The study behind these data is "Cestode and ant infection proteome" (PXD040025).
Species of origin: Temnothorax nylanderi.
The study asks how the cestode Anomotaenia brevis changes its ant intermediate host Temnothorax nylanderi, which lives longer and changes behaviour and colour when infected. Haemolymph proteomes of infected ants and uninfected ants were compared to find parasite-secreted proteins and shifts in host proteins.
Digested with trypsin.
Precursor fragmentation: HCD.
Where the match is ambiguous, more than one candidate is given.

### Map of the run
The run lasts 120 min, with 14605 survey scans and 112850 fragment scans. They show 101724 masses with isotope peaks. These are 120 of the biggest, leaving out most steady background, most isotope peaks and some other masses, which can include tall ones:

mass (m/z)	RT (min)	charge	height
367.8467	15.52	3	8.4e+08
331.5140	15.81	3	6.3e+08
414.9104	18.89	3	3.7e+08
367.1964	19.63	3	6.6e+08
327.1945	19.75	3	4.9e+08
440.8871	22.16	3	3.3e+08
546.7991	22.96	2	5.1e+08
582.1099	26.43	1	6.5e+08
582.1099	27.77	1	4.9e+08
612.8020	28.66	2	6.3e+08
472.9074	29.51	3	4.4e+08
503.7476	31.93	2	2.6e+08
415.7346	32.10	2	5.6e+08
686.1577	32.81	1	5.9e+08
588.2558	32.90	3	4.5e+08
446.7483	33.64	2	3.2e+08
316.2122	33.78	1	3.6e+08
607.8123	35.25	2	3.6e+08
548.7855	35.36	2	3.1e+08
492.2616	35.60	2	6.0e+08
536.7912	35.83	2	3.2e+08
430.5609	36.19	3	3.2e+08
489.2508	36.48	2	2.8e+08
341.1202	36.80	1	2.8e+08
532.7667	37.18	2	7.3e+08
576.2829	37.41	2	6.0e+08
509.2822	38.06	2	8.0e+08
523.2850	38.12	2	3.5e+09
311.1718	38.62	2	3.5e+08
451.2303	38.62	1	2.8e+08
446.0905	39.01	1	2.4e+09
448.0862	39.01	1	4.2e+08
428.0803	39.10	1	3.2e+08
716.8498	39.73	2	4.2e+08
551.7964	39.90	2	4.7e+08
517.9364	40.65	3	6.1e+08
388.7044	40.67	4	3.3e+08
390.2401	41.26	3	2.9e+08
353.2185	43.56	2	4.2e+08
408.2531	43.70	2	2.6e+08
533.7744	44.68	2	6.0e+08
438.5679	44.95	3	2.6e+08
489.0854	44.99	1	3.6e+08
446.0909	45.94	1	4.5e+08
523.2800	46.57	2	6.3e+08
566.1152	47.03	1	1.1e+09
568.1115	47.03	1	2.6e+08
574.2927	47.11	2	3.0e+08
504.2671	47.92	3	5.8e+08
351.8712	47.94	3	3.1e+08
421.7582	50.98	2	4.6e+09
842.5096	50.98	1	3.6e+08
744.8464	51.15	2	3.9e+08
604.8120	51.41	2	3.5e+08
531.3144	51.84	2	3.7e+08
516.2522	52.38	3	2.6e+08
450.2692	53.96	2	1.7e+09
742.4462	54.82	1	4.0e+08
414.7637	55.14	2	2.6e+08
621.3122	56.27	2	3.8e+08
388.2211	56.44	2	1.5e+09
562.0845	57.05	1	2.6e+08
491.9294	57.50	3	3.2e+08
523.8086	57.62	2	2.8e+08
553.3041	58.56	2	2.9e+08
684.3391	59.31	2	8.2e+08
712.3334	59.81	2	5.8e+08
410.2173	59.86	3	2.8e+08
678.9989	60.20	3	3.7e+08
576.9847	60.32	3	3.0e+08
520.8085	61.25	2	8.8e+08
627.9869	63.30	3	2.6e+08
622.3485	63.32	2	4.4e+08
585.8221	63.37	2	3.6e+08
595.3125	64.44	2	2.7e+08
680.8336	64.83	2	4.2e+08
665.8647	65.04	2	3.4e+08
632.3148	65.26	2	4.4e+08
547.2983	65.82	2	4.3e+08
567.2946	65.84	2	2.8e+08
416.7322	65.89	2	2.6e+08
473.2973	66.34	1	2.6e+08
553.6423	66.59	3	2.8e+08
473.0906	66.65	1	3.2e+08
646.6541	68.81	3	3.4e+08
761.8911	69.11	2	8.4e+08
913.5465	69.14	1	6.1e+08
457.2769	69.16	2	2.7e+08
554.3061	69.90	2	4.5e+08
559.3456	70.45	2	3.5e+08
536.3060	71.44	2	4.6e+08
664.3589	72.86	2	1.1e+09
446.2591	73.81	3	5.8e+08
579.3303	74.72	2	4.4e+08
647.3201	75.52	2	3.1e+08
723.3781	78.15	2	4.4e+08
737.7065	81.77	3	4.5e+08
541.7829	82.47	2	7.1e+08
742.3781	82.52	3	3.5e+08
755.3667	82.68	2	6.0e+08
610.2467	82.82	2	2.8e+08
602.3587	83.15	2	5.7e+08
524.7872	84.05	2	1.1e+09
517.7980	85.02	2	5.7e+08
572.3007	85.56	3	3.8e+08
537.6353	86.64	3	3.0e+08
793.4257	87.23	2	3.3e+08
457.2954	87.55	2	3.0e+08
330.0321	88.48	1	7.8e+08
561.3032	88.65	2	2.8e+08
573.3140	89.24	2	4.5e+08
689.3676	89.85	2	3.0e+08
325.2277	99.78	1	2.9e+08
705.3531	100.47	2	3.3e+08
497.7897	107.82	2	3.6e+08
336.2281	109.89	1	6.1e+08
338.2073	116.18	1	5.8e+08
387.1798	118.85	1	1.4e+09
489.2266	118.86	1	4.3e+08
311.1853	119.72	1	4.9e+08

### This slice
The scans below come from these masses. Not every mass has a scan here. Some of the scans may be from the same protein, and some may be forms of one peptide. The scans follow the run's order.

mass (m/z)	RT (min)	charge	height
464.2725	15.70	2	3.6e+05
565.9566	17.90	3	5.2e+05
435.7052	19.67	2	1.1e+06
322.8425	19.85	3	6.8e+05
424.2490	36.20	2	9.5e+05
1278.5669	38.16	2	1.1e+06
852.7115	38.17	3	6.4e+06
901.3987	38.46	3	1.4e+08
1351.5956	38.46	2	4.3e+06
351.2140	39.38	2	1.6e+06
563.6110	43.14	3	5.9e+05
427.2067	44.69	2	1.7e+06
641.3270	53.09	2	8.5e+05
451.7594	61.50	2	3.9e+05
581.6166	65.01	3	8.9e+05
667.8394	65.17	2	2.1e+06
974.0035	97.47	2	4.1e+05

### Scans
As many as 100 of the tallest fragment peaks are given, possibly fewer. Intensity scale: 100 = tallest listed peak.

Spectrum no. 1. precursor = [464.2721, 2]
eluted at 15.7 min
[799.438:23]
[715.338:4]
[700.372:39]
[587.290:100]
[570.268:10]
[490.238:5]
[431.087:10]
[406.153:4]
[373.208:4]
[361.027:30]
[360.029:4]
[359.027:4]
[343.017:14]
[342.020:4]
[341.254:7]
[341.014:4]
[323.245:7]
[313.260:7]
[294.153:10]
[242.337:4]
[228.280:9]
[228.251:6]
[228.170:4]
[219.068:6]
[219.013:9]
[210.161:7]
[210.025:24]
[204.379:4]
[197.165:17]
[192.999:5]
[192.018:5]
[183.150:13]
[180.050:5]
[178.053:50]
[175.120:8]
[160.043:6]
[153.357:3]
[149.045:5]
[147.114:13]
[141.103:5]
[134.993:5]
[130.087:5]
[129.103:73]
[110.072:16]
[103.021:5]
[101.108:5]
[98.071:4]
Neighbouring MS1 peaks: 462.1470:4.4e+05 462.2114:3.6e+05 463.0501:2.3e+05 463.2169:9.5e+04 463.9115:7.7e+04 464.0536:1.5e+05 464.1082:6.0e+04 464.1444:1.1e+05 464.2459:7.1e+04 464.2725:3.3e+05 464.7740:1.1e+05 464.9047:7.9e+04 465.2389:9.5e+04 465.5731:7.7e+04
ID: KVIPSNNR
Confidence: 0.99
Source protein: Large ribosomal subunit protein uL2 (LOC112464388, A0A6J1QXQ6, Temnothorax curvispinosus)
Annotation: y_5 at 587.29; y_6 at 700.37; y_7 at 799.44; y_5-NH3 at 570.27; y_5²⁺ at 294.15; y_1 at 175.12; a_3 at 313.26; b_2-H2O at 210.16; b_3 at 341.25; b_3-H2O at 323.25; a_1 at 101.11; y_4 at 490.24; b_2 at 228.17

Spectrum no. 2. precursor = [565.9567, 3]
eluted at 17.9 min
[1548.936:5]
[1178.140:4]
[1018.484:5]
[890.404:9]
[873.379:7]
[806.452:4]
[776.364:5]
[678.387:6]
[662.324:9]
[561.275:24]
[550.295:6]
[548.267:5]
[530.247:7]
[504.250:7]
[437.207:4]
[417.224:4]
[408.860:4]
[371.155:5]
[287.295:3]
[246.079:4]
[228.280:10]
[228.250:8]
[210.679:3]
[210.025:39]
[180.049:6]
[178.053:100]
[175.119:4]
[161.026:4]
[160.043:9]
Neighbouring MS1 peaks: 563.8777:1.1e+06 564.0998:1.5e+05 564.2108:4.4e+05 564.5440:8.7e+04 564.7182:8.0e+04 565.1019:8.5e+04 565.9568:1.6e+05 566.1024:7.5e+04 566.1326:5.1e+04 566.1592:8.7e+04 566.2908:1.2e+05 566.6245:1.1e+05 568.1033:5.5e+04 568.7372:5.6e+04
ID: KPPNQLQNNTGSQNR
Confidence: 0.99
Source protein: Protein LSM14 homolog A isoform X2 (LOC112451562, A0A6J1PBY5, Temnothorax curvispinosus)
Annotation: y_5 at 561.28; y_6 at 662.32; y_8 at 890.40; y_4 at 504.25; y_8-NH3 at 873.38; b_6 at 678.39; PPNQL internal at 550.30; y_9 at 1018.48; y_7 at 776.36; y_1 at 175.12; y_3 at 417.22; b_7 at 806.45

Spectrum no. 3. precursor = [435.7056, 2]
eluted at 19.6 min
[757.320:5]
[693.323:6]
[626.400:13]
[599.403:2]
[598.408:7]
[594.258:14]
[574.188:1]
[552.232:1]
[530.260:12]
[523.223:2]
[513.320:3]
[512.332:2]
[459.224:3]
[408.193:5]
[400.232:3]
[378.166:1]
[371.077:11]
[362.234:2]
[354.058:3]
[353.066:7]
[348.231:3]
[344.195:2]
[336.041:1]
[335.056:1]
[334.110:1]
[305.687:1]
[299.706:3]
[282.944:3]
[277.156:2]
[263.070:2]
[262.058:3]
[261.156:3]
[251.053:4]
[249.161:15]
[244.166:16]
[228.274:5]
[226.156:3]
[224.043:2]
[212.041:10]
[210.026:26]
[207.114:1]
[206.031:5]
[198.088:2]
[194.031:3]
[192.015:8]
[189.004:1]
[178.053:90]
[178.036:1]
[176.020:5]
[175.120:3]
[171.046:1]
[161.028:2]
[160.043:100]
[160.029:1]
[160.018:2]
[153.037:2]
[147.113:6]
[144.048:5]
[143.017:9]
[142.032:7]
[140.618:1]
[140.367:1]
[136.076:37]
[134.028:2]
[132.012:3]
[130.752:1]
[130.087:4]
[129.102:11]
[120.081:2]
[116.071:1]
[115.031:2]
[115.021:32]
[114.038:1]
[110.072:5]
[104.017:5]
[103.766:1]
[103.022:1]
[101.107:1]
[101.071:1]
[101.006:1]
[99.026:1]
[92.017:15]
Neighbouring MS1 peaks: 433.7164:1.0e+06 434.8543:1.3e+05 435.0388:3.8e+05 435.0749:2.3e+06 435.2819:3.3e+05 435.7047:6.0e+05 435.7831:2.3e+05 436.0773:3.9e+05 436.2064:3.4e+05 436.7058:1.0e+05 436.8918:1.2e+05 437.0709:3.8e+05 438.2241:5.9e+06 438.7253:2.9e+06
ID: LFSDM[Oxidation]NK
Confidence: 0.75
Source protein: Uncharacterized protein (DBV15_09140, A0A4S2KGE7, Temnothorax longispinosus), if the peptide is right
Annotation: y_1-H2O at 129.10; y_1 at 147.11; y_6-CH4SO at 693.32; y_6 at 757.32; y_3 at 408.19; y_1-NH3 at 130.09; b_2 at 261.16; y_4-CH4SO at 459.22; y_4 at 523.22; y_3-CH4SO at 344.20; Imm-F at 120.08; Imm-K at 101.11

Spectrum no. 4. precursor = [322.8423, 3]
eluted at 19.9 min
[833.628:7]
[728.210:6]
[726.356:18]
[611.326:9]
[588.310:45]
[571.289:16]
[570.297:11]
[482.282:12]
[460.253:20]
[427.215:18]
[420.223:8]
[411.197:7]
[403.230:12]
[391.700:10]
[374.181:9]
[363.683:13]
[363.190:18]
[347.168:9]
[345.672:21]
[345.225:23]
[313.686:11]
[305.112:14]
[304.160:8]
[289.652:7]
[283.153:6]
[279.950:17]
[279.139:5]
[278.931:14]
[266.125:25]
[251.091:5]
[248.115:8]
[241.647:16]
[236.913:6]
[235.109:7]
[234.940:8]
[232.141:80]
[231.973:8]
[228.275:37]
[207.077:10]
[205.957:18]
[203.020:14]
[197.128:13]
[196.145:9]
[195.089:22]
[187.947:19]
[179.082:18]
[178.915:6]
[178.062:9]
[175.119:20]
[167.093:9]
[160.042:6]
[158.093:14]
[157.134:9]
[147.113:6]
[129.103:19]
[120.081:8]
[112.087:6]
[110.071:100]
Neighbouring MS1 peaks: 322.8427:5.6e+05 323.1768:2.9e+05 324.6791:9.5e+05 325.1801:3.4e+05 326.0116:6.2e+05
ID: LAGENIHGR
Confidence: 0.90
Alternatives: LAGENHIGR, 0.10
Source protein: Uncharacterized protein (DBV15_02765, A0A4S2KG63, Temnothorax longispinosus)
Annotation, taking the likeliest candidate: Imm-H at 110.07; y_2 at 232.14; y_1 at 175.12; y_8²⁺ at 427.22; y_6²⁺ at 363.19; y_4²⁺ at 241.65; y_1-NH3 at 158.09; y_4 at 482.28; y_7²⁺ at 391.70; a_2 at 157.13; Imm-R-NH3 at 112.09

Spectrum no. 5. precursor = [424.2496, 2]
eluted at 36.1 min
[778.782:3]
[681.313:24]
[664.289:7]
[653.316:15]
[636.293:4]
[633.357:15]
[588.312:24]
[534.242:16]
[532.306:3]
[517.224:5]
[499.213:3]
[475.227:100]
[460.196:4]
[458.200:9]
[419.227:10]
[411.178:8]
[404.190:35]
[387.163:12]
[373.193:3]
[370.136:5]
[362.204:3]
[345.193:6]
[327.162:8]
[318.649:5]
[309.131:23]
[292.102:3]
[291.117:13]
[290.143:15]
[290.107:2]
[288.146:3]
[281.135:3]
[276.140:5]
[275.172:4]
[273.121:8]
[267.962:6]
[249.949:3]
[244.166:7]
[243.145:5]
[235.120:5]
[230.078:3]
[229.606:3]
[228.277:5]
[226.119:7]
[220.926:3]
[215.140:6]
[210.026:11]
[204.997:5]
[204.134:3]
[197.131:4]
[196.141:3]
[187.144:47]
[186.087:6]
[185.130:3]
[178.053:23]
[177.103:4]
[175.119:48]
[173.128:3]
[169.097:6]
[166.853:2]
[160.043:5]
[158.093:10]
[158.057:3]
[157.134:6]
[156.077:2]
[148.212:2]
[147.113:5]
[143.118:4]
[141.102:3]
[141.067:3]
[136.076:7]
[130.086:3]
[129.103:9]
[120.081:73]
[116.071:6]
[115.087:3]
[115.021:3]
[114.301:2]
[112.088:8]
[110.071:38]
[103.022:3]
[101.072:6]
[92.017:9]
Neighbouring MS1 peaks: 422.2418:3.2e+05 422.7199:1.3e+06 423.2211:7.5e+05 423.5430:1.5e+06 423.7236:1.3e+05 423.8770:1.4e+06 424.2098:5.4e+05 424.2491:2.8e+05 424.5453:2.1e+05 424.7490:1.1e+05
ID: TITIGSAGK
Confidence: 0.90
Source protein: Kynurenine--oxoglutarate transaminase 3 (LOC112452809, A0A6J1PHD5, Temnothorax curvispinosus)
Annotation: a_2 at 187.14; y_7 at 633.36; y_5 at 419.23; y_1-H2O at 129.10; b_2 at 215.14; y_1 at 147.11; y_3 at 275.17; b_2-H2O at 197.13; y_4 at 362.20; y_6 at 532.31; y_1-NH3 at 130.09; y_2 at 204.13

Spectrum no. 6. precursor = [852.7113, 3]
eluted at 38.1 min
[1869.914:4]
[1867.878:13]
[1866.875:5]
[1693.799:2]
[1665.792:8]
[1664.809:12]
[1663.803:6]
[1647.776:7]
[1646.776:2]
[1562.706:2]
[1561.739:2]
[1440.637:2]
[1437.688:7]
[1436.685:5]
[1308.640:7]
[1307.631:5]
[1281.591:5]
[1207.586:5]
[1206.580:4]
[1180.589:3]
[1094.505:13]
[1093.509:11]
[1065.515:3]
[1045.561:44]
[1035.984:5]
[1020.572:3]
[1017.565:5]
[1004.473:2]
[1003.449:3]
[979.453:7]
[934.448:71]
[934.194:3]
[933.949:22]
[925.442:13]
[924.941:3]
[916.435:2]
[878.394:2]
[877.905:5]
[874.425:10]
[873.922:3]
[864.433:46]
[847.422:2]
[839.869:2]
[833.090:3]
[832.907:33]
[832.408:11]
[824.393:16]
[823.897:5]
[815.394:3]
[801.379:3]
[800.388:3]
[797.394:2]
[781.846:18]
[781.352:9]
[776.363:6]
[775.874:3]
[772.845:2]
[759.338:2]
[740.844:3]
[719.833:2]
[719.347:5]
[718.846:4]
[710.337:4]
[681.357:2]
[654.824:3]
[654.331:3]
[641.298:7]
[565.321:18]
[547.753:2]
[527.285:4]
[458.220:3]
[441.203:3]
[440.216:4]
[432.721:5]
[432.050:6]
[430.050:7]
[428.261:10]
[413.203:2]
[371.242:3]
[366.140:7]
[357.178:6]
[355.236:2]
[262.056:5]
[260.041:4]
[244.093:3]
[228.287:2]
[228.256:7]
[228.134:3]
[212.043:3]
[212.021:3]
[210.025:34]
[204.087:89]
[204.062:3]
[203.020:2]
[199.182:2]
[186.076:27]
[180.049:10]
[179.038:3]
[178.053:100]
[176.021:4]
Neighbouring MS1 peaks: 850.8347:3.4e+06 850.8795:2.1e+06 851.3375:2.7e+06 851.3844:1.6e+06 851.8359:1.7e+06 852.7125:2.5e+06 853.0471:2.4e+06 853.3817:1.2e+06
ID: LNETLM[Oxidation]KGLEEENK plus an N-glycan near 892 Da; its composition is open
Confidence: 0.90
Source protein: Ribosomal RNA-processing protein 42 (LOC112466765, A0A6J1R9C1, Temnothorax curvispinosus)
Annotation: HexNAc at 204.09; HexNAc-H2O at 186.08; Y1²⁺ at 933.95; y_9 M+1 at 1094.51; Y0 M+1 at 1664.81; Y0²⁺ at 832.41; y_9 at 1093.51; HexHexNAc at 366.14; y_11 M+1 at 1308.64; y_12 M+1 at 1437.69; b_3 at 357.18; Y0 at 1663.80; y_11 at 1307.63; y_10 M+1 at 1207.59; y_12 at 1436.69; y_12²⁺ M+1 at 719.35; Y1 at 1866.88; b_4-H2O at 440.22; y_10 at 1206.58; y_12²⁺ at 718.85; y_12-NH3²⁺ at 710.34; y_7-H2O at 800.39; b_2 at 228.13; b_4 at 458.22; y_11²⁺ at 654.33; b_4-NH3 at 441.20; y_13²⁺ at 775.87

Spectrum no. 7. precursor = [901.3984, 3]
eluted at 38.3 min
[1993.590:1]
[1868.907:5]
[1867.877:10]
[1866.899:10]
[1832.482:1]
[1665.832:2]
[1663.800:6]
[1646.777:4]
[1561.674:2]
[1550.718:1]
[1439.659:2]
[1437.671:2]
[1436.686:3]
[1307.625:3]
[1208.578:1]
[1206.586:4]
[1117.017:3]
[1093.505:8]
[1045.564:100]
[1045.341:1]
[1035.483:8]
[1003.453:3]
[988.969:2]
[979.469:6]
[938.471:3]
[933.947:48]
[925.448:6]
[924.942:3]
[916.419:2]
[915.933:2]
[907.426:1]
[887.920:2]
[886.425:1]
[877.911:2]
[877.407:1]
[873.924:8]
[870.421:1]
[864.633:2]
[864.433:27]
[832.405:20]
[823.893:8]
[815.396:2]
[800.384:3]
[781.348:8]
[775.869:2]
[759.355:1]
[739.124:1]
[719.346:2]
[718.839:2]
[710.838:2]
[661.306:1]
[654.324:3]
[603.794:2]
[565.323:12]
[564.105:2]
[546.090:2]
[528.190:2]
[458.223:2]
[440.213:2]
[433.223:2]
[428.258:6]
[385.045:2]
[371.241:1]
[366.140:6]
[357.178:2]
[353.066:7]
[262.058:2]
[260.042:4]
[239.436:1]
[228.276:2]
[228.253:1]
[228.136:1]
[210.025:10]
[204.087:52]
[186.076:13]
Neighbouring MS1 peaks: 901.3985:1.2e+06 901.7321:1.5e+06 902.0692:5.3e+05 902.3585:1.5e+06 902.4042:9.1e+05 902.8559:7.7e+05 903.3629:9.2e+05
ID: LNETLM[Oxidation]KGLEEENK carrying about 1038 Da of N-glycan of unsettled composition
Confidence: 0.90
Source protein: Ribosomal RNA-processing protein 42 (LOC112466765, A0A6J1R9C1, Temnothorax curvispinosus)
Annotation: HexNAc at 204.09; Y1²⁺ at 933.95; Y0²⁺ at 832.41; HexNAc-H2O at 186.08; Y1 at 1866.90; y_9 at 1093.51; Y2²⁺ at 1035.48; Y0 at 1663.80; HexHexNAc at 366.14; y_10 at 1206.59; y_7-H2O at 800.38; y_11²⁺ at 654.32; y_12 at 1436.69; b_3 at 357.18; y_12²⁺ M+1 at 719.35; y_10²⁺ at 603.79; Hex2HexNAc at 528.19; b_4-H2O at 440.21; y_13²⁺ at 775.87; y_12²⁺ at 718.84; b_4 at 458.22; y_13 at 1550.72; b_13²⁺ at 759.36; b_8-NH3 at 886.43; b_2 at 228.14

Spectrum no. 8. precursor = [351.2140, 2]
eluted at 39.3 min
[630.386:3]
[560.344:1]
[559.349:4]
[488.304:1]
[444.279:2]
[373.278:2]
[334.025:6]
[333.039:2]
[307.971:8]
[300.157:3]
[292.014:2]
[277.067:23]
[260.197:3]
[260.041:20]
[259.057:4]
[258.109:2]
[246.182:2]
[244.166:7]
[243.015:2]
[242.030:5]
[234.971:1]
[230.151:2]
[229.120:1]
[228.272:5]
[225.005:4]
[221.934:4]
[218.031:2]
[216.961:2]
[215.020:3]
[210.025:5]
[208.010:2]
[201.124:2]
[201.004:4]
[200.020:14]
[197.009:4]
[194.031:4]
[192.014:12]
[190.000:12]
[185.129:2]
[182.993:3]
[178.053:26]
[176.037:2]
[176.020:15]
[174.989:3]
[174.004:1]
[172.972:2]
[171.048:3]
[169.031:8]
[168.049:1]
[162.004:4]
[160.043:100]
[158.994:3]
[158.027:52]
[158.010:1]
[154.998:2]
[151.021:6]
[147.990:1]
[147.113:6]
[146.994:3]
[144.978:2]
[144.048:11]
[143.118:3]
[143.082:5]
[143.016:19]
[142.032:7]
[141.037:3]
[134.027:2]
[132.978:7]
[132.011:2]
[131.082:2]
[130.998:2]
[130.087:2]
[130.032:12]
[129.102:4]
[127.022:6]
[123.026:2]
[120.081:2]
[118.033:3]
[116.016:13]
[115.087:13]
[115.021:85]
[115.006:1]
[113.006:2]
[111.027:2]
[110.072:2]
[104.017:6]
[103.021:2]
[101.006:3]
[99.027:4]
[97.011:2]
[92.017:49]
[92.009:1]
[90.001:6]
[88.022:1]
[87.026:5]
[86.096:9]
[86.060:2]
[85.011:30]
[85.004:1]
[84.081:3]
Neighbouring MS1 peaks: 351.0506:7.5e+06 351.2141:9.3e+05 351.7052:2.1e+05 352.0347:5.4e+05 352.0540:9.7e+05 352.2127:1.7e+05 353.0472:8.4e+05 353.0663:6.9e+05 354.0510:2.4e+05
ID: AAADILK
Confidence: 0.90
Source protein: Kynurenine--oxoglutarate transaminase 3 (LOC112452809, A0A6J1PHD5, Temnothorax curvispinosus)
Annotation: a_2 at 115.09; Imm-L/I at 86.10; y_1 at 147.11; b_2 at 143.08; y_5 at 559.35; y_1-H2O at 129.10; y_2 at 260.20; Imm-K-NH3 at 84.08; y_6 at 630.39; y_3 at 373.28; y_1-NH3 at 130.09; y_4 at 488.30

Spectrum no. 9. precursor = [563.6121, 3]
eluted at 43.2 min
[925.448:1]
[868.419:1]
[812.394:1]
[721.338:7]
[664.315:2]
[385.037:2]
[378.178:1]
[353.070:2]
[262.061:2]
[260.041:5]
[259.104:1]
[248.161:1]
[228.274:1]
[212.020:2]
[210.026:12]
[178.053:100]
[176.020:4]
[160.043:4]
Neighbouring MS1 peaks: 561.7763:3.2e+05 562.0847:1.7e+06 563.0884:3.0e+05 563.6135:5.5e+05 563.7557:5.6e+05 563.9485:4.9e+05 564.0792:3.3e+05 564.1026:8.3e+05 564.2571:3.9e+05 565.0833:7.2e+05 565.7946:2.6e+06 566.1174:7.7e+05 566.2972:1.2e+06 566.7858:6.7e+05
ID: ASGNYATVITHNPDTK
Confidence: 0.50
Source protein: Large ribosomal subunit protein uL2 (LOC112464388, A0A6J1QXQ6, Temnothorax curvispinosus), if the peptide is right
Annotation: b_14²⁺ at 721.34; y_2 at 248.16; y_7 at 812.39

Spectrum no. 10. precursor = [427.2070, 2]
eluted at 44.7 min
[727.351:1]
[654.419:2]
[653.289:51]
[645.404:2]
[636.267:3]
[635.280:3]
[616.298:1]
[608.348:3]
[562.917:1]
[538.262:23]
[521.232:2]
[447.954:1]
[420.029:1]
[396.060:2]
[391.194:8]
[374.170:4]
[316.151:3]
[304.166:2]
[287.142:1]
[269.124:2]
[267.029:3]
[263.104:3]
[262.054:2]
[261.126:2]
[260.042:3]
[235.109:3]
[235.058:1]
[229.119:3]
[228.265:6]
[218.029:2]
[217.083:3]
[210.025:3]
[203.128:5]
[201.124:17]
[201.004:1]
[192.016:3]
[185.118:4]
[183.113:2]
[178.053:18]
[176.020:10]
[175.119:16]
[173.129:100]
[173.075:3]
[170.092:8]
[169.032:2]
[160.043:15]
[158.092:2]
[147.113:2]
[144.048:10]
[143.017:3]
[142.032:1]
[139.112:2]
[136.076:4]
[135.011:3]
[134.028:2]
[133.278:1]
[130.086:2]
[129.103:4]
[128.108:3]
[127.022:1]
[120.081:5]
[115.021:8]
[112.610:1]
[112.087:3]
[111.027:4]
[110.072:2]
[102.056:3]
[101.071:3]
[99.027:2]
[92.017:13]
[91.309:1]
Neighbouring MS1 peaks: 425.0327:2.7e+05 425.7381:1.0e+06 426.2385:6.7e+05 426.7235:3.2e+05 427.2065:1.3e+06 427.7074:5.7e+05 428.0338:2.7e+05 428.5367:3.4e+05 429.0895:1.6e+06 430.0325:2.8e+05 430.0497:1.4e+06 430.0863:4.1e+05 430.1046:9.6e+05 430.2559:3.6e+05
ID: SLDFSER
Confidence: 0.99
Source protein: Large ribosomal subunit protein uL2 (LOC112464388, A0A6J1QXQ6, Temnothorax curvispinosus)
Annotation: a_2 at 173.13; y_5 at 653.29; y_4 at 538.26; b_2 at 201.12; y_1 at 175.12; y_3 at 391.19; Imm-F at 120.08; y_3-NH3 at 374.17; FS internal at 235.11; y_5-NH3 at 636.27; Imm-R-NH3 at 112.09; Imm-E at 102.06; b_3 at 316.15; y_5-H2O at 635.28; SE internal at 217.08; LD internal at 229.12; DF internal at 263.10; y_1-NH3 at 158.09; b_2-H2O at 183.11; y_4-NH3 at 521.23

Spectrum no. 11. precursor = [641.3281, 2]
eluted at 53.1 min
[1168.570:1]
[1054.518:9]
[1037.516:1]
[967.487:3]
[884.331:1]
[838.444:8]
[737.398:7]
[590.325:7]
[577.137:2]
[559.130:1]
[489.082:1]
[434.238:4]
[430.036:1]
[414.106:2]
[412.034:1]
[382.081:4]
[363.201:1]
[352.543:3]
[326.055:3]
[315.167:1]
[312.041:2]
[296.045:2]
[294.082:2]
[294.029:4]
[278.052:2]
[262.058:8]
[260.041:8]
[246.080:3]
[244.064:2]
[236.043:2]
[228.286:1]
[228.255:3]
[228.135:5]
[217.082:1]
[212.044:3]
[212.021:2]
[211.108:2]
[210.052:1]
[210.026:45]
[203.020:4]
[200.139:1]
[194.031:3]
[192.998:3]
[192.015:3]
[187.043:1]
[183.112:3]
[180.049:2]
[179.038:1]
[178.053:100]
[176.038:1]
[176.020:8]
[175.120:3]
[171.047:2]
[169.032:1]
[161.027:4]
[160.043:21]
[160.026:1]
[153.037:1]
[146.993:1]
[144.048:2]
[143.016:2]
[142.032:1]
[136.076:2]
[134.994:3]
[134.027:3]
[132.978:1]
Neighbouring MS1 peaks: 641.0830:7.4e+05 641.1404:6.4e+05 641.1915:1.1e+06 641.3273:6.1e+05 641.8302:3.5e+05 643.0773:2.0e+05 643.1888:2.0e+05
ID: LNSETFGVASTR
Confidence: 0.99
Source protein: Protein LSM14 homolog A isoform X2 (LOC112451562, A0A6J1PBY5, Temnothorax curvispinosus)
Annotation: y_10 at 1054.52; y_8 at 838.44; y_6 at 590.33; y_7 at 737.40; b_2 at 228.14; y_4 at 434.24; y_1 at 175.12; y_9 at 967.49; b_2-NH3 at 211.11; y_11 at 1168.57; y_3 at 363.20; b_3 at 315.17; a_2 at 200.14

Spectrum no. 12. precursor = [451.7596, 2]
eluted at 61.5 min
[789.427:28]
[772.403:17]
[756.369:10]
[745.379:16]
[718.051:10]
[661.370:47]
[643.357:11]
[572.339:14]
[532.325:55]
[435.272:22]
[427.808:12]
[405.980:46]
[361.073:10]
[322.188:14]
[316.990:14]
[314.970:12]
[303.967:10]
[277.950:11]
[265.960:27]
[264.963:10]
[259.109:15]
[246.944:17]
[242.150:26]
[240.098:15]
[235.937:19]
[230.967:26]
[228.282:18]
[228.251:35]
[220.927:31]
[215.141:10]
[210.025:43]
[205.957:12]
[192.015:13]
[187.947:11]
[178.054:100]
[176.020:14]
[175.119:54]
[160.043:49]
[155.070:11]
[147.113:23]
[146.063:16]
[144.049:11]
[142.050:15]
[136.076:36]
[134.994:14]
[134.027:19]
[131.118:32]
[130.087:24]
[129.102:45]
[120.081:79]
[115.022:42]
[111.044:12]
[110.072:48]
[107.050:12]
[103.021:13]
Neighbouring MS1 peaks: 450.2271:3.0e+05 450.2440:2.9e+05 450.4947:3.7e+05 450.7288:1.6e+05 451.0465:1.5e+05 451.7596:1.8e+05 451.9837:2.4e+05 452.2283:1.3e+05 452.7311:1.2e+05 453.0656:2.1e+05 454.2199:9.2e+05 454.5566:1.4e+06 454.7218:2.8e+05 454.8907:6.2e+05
ID: IQEPLFR
Confidence: 0.99
Source protein: Serine/threonine protein phosphatase 2A regulatory subunit (LOC112463527, A0A6J1QYM8, Temnothorax curvispinosus)
Annotation: Imm-F at 120.08; y_4 at 532.33; y_1 at 175.12; y_5 at 661.37; y_6 at 789.43; b_2 at 242.15; y_3 at 435.27; y_6-NH3 at 772.40; y_2 at 322.19; y_5-H2O at 643.36

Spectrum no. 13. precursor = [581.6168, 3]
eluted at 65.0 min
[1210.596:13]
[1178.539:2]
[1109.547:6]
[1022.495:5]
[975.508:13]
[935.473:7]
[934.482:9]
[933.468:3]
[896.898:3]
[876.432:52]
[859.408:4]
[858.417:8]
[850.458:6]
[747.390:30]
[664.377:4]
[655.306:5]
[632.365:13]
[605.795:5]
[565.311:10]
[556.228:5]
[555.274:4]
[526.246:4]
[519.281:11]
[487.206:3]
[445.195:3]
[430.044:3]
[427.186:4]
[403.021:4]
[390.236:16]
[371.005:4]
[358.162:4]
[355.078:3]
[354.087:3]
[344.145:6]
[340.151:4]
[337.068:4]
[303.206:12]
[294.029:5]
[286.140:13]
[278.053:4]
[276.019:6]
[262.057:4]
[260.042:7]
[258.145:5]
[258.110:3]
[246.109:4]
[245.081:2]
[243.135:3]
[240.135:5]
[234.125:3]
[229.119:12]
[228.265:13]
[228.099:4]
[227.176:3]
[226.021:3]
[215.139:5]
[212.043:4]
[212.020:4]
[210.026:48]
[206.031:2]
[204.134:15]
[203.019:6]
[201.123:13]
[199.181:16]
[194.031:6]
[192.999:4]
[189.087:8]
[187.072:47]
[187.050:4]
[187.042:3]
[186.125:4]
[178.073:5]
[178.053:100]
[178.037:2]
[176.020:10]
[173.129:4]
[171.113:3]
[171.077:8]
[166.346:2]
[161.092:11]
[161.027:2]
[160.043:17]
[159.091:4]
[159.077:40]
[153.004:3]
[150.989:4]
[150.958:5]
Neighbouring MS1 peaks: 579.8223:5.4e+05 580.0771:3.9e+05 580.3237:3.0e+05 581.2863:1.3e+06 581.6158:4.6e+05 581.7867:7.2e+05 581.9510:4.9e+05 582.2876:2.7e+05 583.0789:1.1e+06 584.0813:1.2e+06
ID: STSGTVTSGDWVFDRK
Confidence: 0.90
Source protein: Kynurenine--oxoglutarate transaminase 3 (LOC112452809, A0A6J1PHD5, Temnothorax curvispinosus)
Annotation: y_10 at 1210.60; a_2 at 161.09; y_4 at 565.31; b_2 at 189.09; b_2-H2O at 171.08; y_9 at 1109.55; y_6 at 850.46; y_10²⁺ at 605.80; y_8 at 1022.50; y_9²⁺ at 555.27; Imm-W at 159.09; y_5 at 664.38; b_3-H2O at 258.11; b_12 at 1178.54
Further peaks fit a co-eluting peptide: DAVEDLESVGK (2+, m/z 581.29): b_2 at 187.07; y_2 at 204.13; b_3 at 286.14; y_3 at 303.21; y_4 at 390.24; y_5 at 519.28; y_6 at 632.37; y_7 at 747.39; y_8 at 876.43; y_9 at 975.51

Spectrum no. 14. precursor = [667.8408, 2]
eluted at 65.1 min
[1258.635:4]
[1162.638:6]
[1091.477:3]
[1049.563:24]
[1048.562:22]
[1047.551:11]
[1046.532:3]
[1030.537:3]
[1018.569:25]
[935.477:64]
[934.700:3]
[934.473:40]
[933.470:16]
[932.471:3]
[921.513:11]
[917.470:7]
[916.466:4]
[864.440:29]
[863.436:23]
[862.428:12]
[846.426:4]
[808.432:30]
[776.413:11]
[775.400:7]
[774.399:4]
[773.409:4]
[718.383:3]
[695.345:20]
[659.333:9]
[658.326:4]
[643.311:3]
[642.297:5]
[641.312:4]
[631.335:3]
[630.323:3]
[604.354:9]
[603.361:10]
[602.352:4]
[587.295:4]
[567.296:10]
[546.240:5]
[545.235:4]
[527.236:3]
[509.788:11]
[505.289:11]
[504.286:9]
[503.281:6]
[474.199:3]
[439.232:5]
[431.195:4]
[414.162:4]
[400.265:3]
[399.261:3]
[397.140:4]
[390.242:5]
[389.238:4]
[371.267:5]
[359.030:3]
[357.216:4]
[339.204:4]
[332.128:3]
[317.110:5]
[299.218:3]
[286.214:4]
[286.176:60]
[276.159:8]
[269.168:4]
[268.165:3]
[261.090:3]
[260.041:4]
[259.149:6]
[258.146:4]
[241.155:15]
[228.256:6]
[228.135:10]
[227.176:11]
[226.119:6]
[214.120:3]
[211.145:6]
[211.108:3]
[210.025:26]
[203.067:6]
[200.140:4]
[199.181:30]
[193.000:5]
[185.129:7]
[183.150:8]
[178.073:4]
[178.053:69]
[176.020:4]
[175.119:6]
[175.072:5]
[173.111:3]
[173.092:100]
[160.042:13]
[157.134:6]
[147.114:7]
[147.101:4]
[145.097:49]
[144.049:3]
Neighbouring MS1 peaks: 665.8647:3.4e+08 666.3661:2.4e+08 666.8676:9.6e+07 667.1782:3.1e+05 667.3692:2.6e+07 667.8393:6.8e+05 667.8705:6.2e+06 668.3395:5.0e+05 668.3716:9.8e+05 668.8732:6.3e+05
ID: SDNPLLQQYTR
Confidence: 0.90
Source protein: Kynurenine--oxoglutarate transaminase 3 (LOC112452809, A0A6J1PHD5, Temnothorax curvispinosus)
Annotation: y_6 at 808.43; y_8 at 1018.57; y_5 at 695.35; y_7 at 921.51; y_8²⁺ at 509.79; y_4 at 567.30; precursor-NH3²⁺ at 659.33; y_1 at 175.12; b_2 at 203.07; y_3 at 439.23; b_3 at 317.11; a_2 at 175.07; b_4 at 414.16; b_4-NH3 at 397.14

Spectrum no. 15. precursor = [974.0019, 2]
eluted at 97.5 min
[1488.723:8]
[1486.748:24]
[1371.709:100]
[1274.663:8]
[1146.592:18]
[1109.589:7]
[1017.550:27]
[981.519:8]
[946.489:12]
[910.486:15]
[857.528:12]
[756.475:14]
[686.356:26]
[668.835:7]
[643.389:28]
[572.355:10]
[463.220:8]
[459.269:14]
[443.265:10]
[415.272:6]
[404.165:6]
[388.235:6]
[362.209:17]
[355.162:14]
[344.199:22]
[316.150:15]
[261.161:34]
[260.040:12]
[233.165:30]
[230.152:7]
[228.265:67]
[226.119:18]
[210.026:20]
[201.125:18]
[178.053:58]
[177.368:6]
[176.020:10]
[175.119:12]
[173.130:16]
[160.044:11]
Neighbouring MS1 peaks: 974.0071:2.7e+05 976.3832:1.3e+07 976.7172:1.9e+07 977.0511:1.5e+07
ID: LFTVDPQEC[Carbamidomethyl]TIALANVR
Confidence: 0.99
Source protein: Protein LSM14 homolog A isoform X2 (LOC112451562, A0A6J1PBY5, Temnothorax curvispinosus)
Annotation: y_12 at 1371.71; b_2 at 261.16; a_2 at 233.17; y_6 at 643.39; y_9 at 1017.55; y_12²⁺ at 686.36; y_13 at 1486.75; b_3-H2O at 344.20; y_10 at 1146.59; TV internal at 201.13; PQ internal at 226.12; b_3 at 362.21; TV-CO internal at 173.13; TVD internal at 316.15; y_4 at 459.27; y_7 at 756.48; PQE internal at 355.16; y_8 at 857.53; y_1 at 175.12; y_5 at 572.36; b_4-H2O at 443.27; b_13 at 1488.72; y_11 at 1274.66; FTVD internal at 463.22; y_3 at 388.24

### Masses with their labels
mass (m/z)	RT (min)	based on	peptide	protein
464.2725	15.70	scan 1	KVIPSNNR	Large ribosomal subunit protein uL2 (A0A6J1QXQ6)
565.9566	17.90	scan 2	KPPNQLQNNTGSQNR	Protein LSM14 homolog A isoform X2 (A0A6J1PBY5)
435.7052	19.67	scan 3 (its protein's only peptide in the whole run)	LFSDM[Oxidation]NK (uncertain)	Uncharacterized protein (A0A4S2KGE7), if the peptide is right (rests on one peptide)
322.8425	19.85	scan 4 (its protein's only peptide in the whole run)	LAGENIHGR	Uncharacterized protein (A0A4S2KG63) (rests on one peptide)
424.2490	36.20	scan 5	TITIGSAGK	Kynurenine--oxoglutarate transaminase 3 (A0A6J1PHD5)
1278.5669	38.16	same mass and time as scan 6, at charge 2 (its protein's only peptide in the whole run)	LNETLM[Oxidation]KGLEEENK plus an N-glycan near 892 Da; its composition is open	Ribosomal RNA-processing protein 42 (A0A6J1R9C1) (rests on one peptide)
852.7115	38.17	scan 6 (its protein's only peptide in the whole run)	LNETLM[Oxidation]KGLEEENK with an N-glycan of about 892 Da, composition not settled	Ribosomal RNA-processing protein 42 (A0A6J1R9C1) (rests on one peptide)
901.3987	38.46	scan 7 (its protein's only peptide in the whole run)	LNETLM[Oxidation]KGLEEENK carrying about 1038 Da of N-glycan of unsettled composition	Ribosomal RNA-processing protein 42 (A0A6J1R9C1) (rests on one peptide)
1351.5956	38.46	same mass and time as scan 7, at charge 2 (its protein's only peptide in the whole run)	LNETLM[Oxidation]KGLEEENK carrying about 1038 Da of N-glycan of unsettled composition	Ribosomal RNA-processing protein 42 (A0A6J1R9C1) (rests on one peptide)
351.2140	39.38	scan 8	AAADILK	Kynurenine--oxoglutarate transaminase 3 (A0A6J1PHD5)
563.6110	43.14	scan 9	ASGNYATVITHNPDTK (uncertain)	Large ribosomal subunit protein uL2 (A0A6J1QXQ6), if the peptide is right
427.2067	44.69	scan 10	SLDFSER	Large ribosomal subunit protein uL2 (A0A6J1QXQ6)
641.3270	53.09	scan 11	LNSETFGVASTR	Protein LSM14 homolog A isoform X2 (A0A6J1PBY5)
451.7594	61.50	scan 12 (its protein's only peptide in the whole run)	IQEPLFR	Serine/threonine protein phosphatase 2A regulatory subunit (A0A6J1QYM8) (rests on one peptide)
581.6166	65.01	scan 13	STSGTVTSGDWVFDRK	Kynurenine--oxoglutarate transaminase 3 (A0A6J1PHD5)
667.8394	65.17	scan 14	SDNPLLQQYTR	Kynurenine--oxoglutarate transaminase 3 (A0A6J1PHD5)
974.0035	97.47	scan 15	LFTVDPQEC[Carbamidomethyl]TIALANVR	Protein LSM14 homolog A isoform X2 (A0A6J1PBY5)

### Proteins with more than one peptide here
- Scans 1 and 10: 2 peptides of Large ribosomal subunit protein uL2 (LOC112464388, A0A6J1QXQ6, Temnothorax curvispinosus). These scans cover residues 31-37 and 156-163 of its 257 residues. Scan 9 may belong here too.
- Scans 2, 11 and 15: 3 peptides of Protein LSM14 homolog A isoform X2 (LOC112451562, A0A6J1PBY5, Temnothorax curvispinosus). These scans cover residues 26-42, 386-397 and 440-454 of its 468 residues.
- Scans 5, 8, 13 and 14: 4 peptides of Kynurenine--oxoglutarate transaminase 3 (LOC112452809, A0A6J1PHD5, Temnothorax curvispinosus). These scans cover residues 83-93, 176-191, 265-273 and 435-441 of its 446 residues.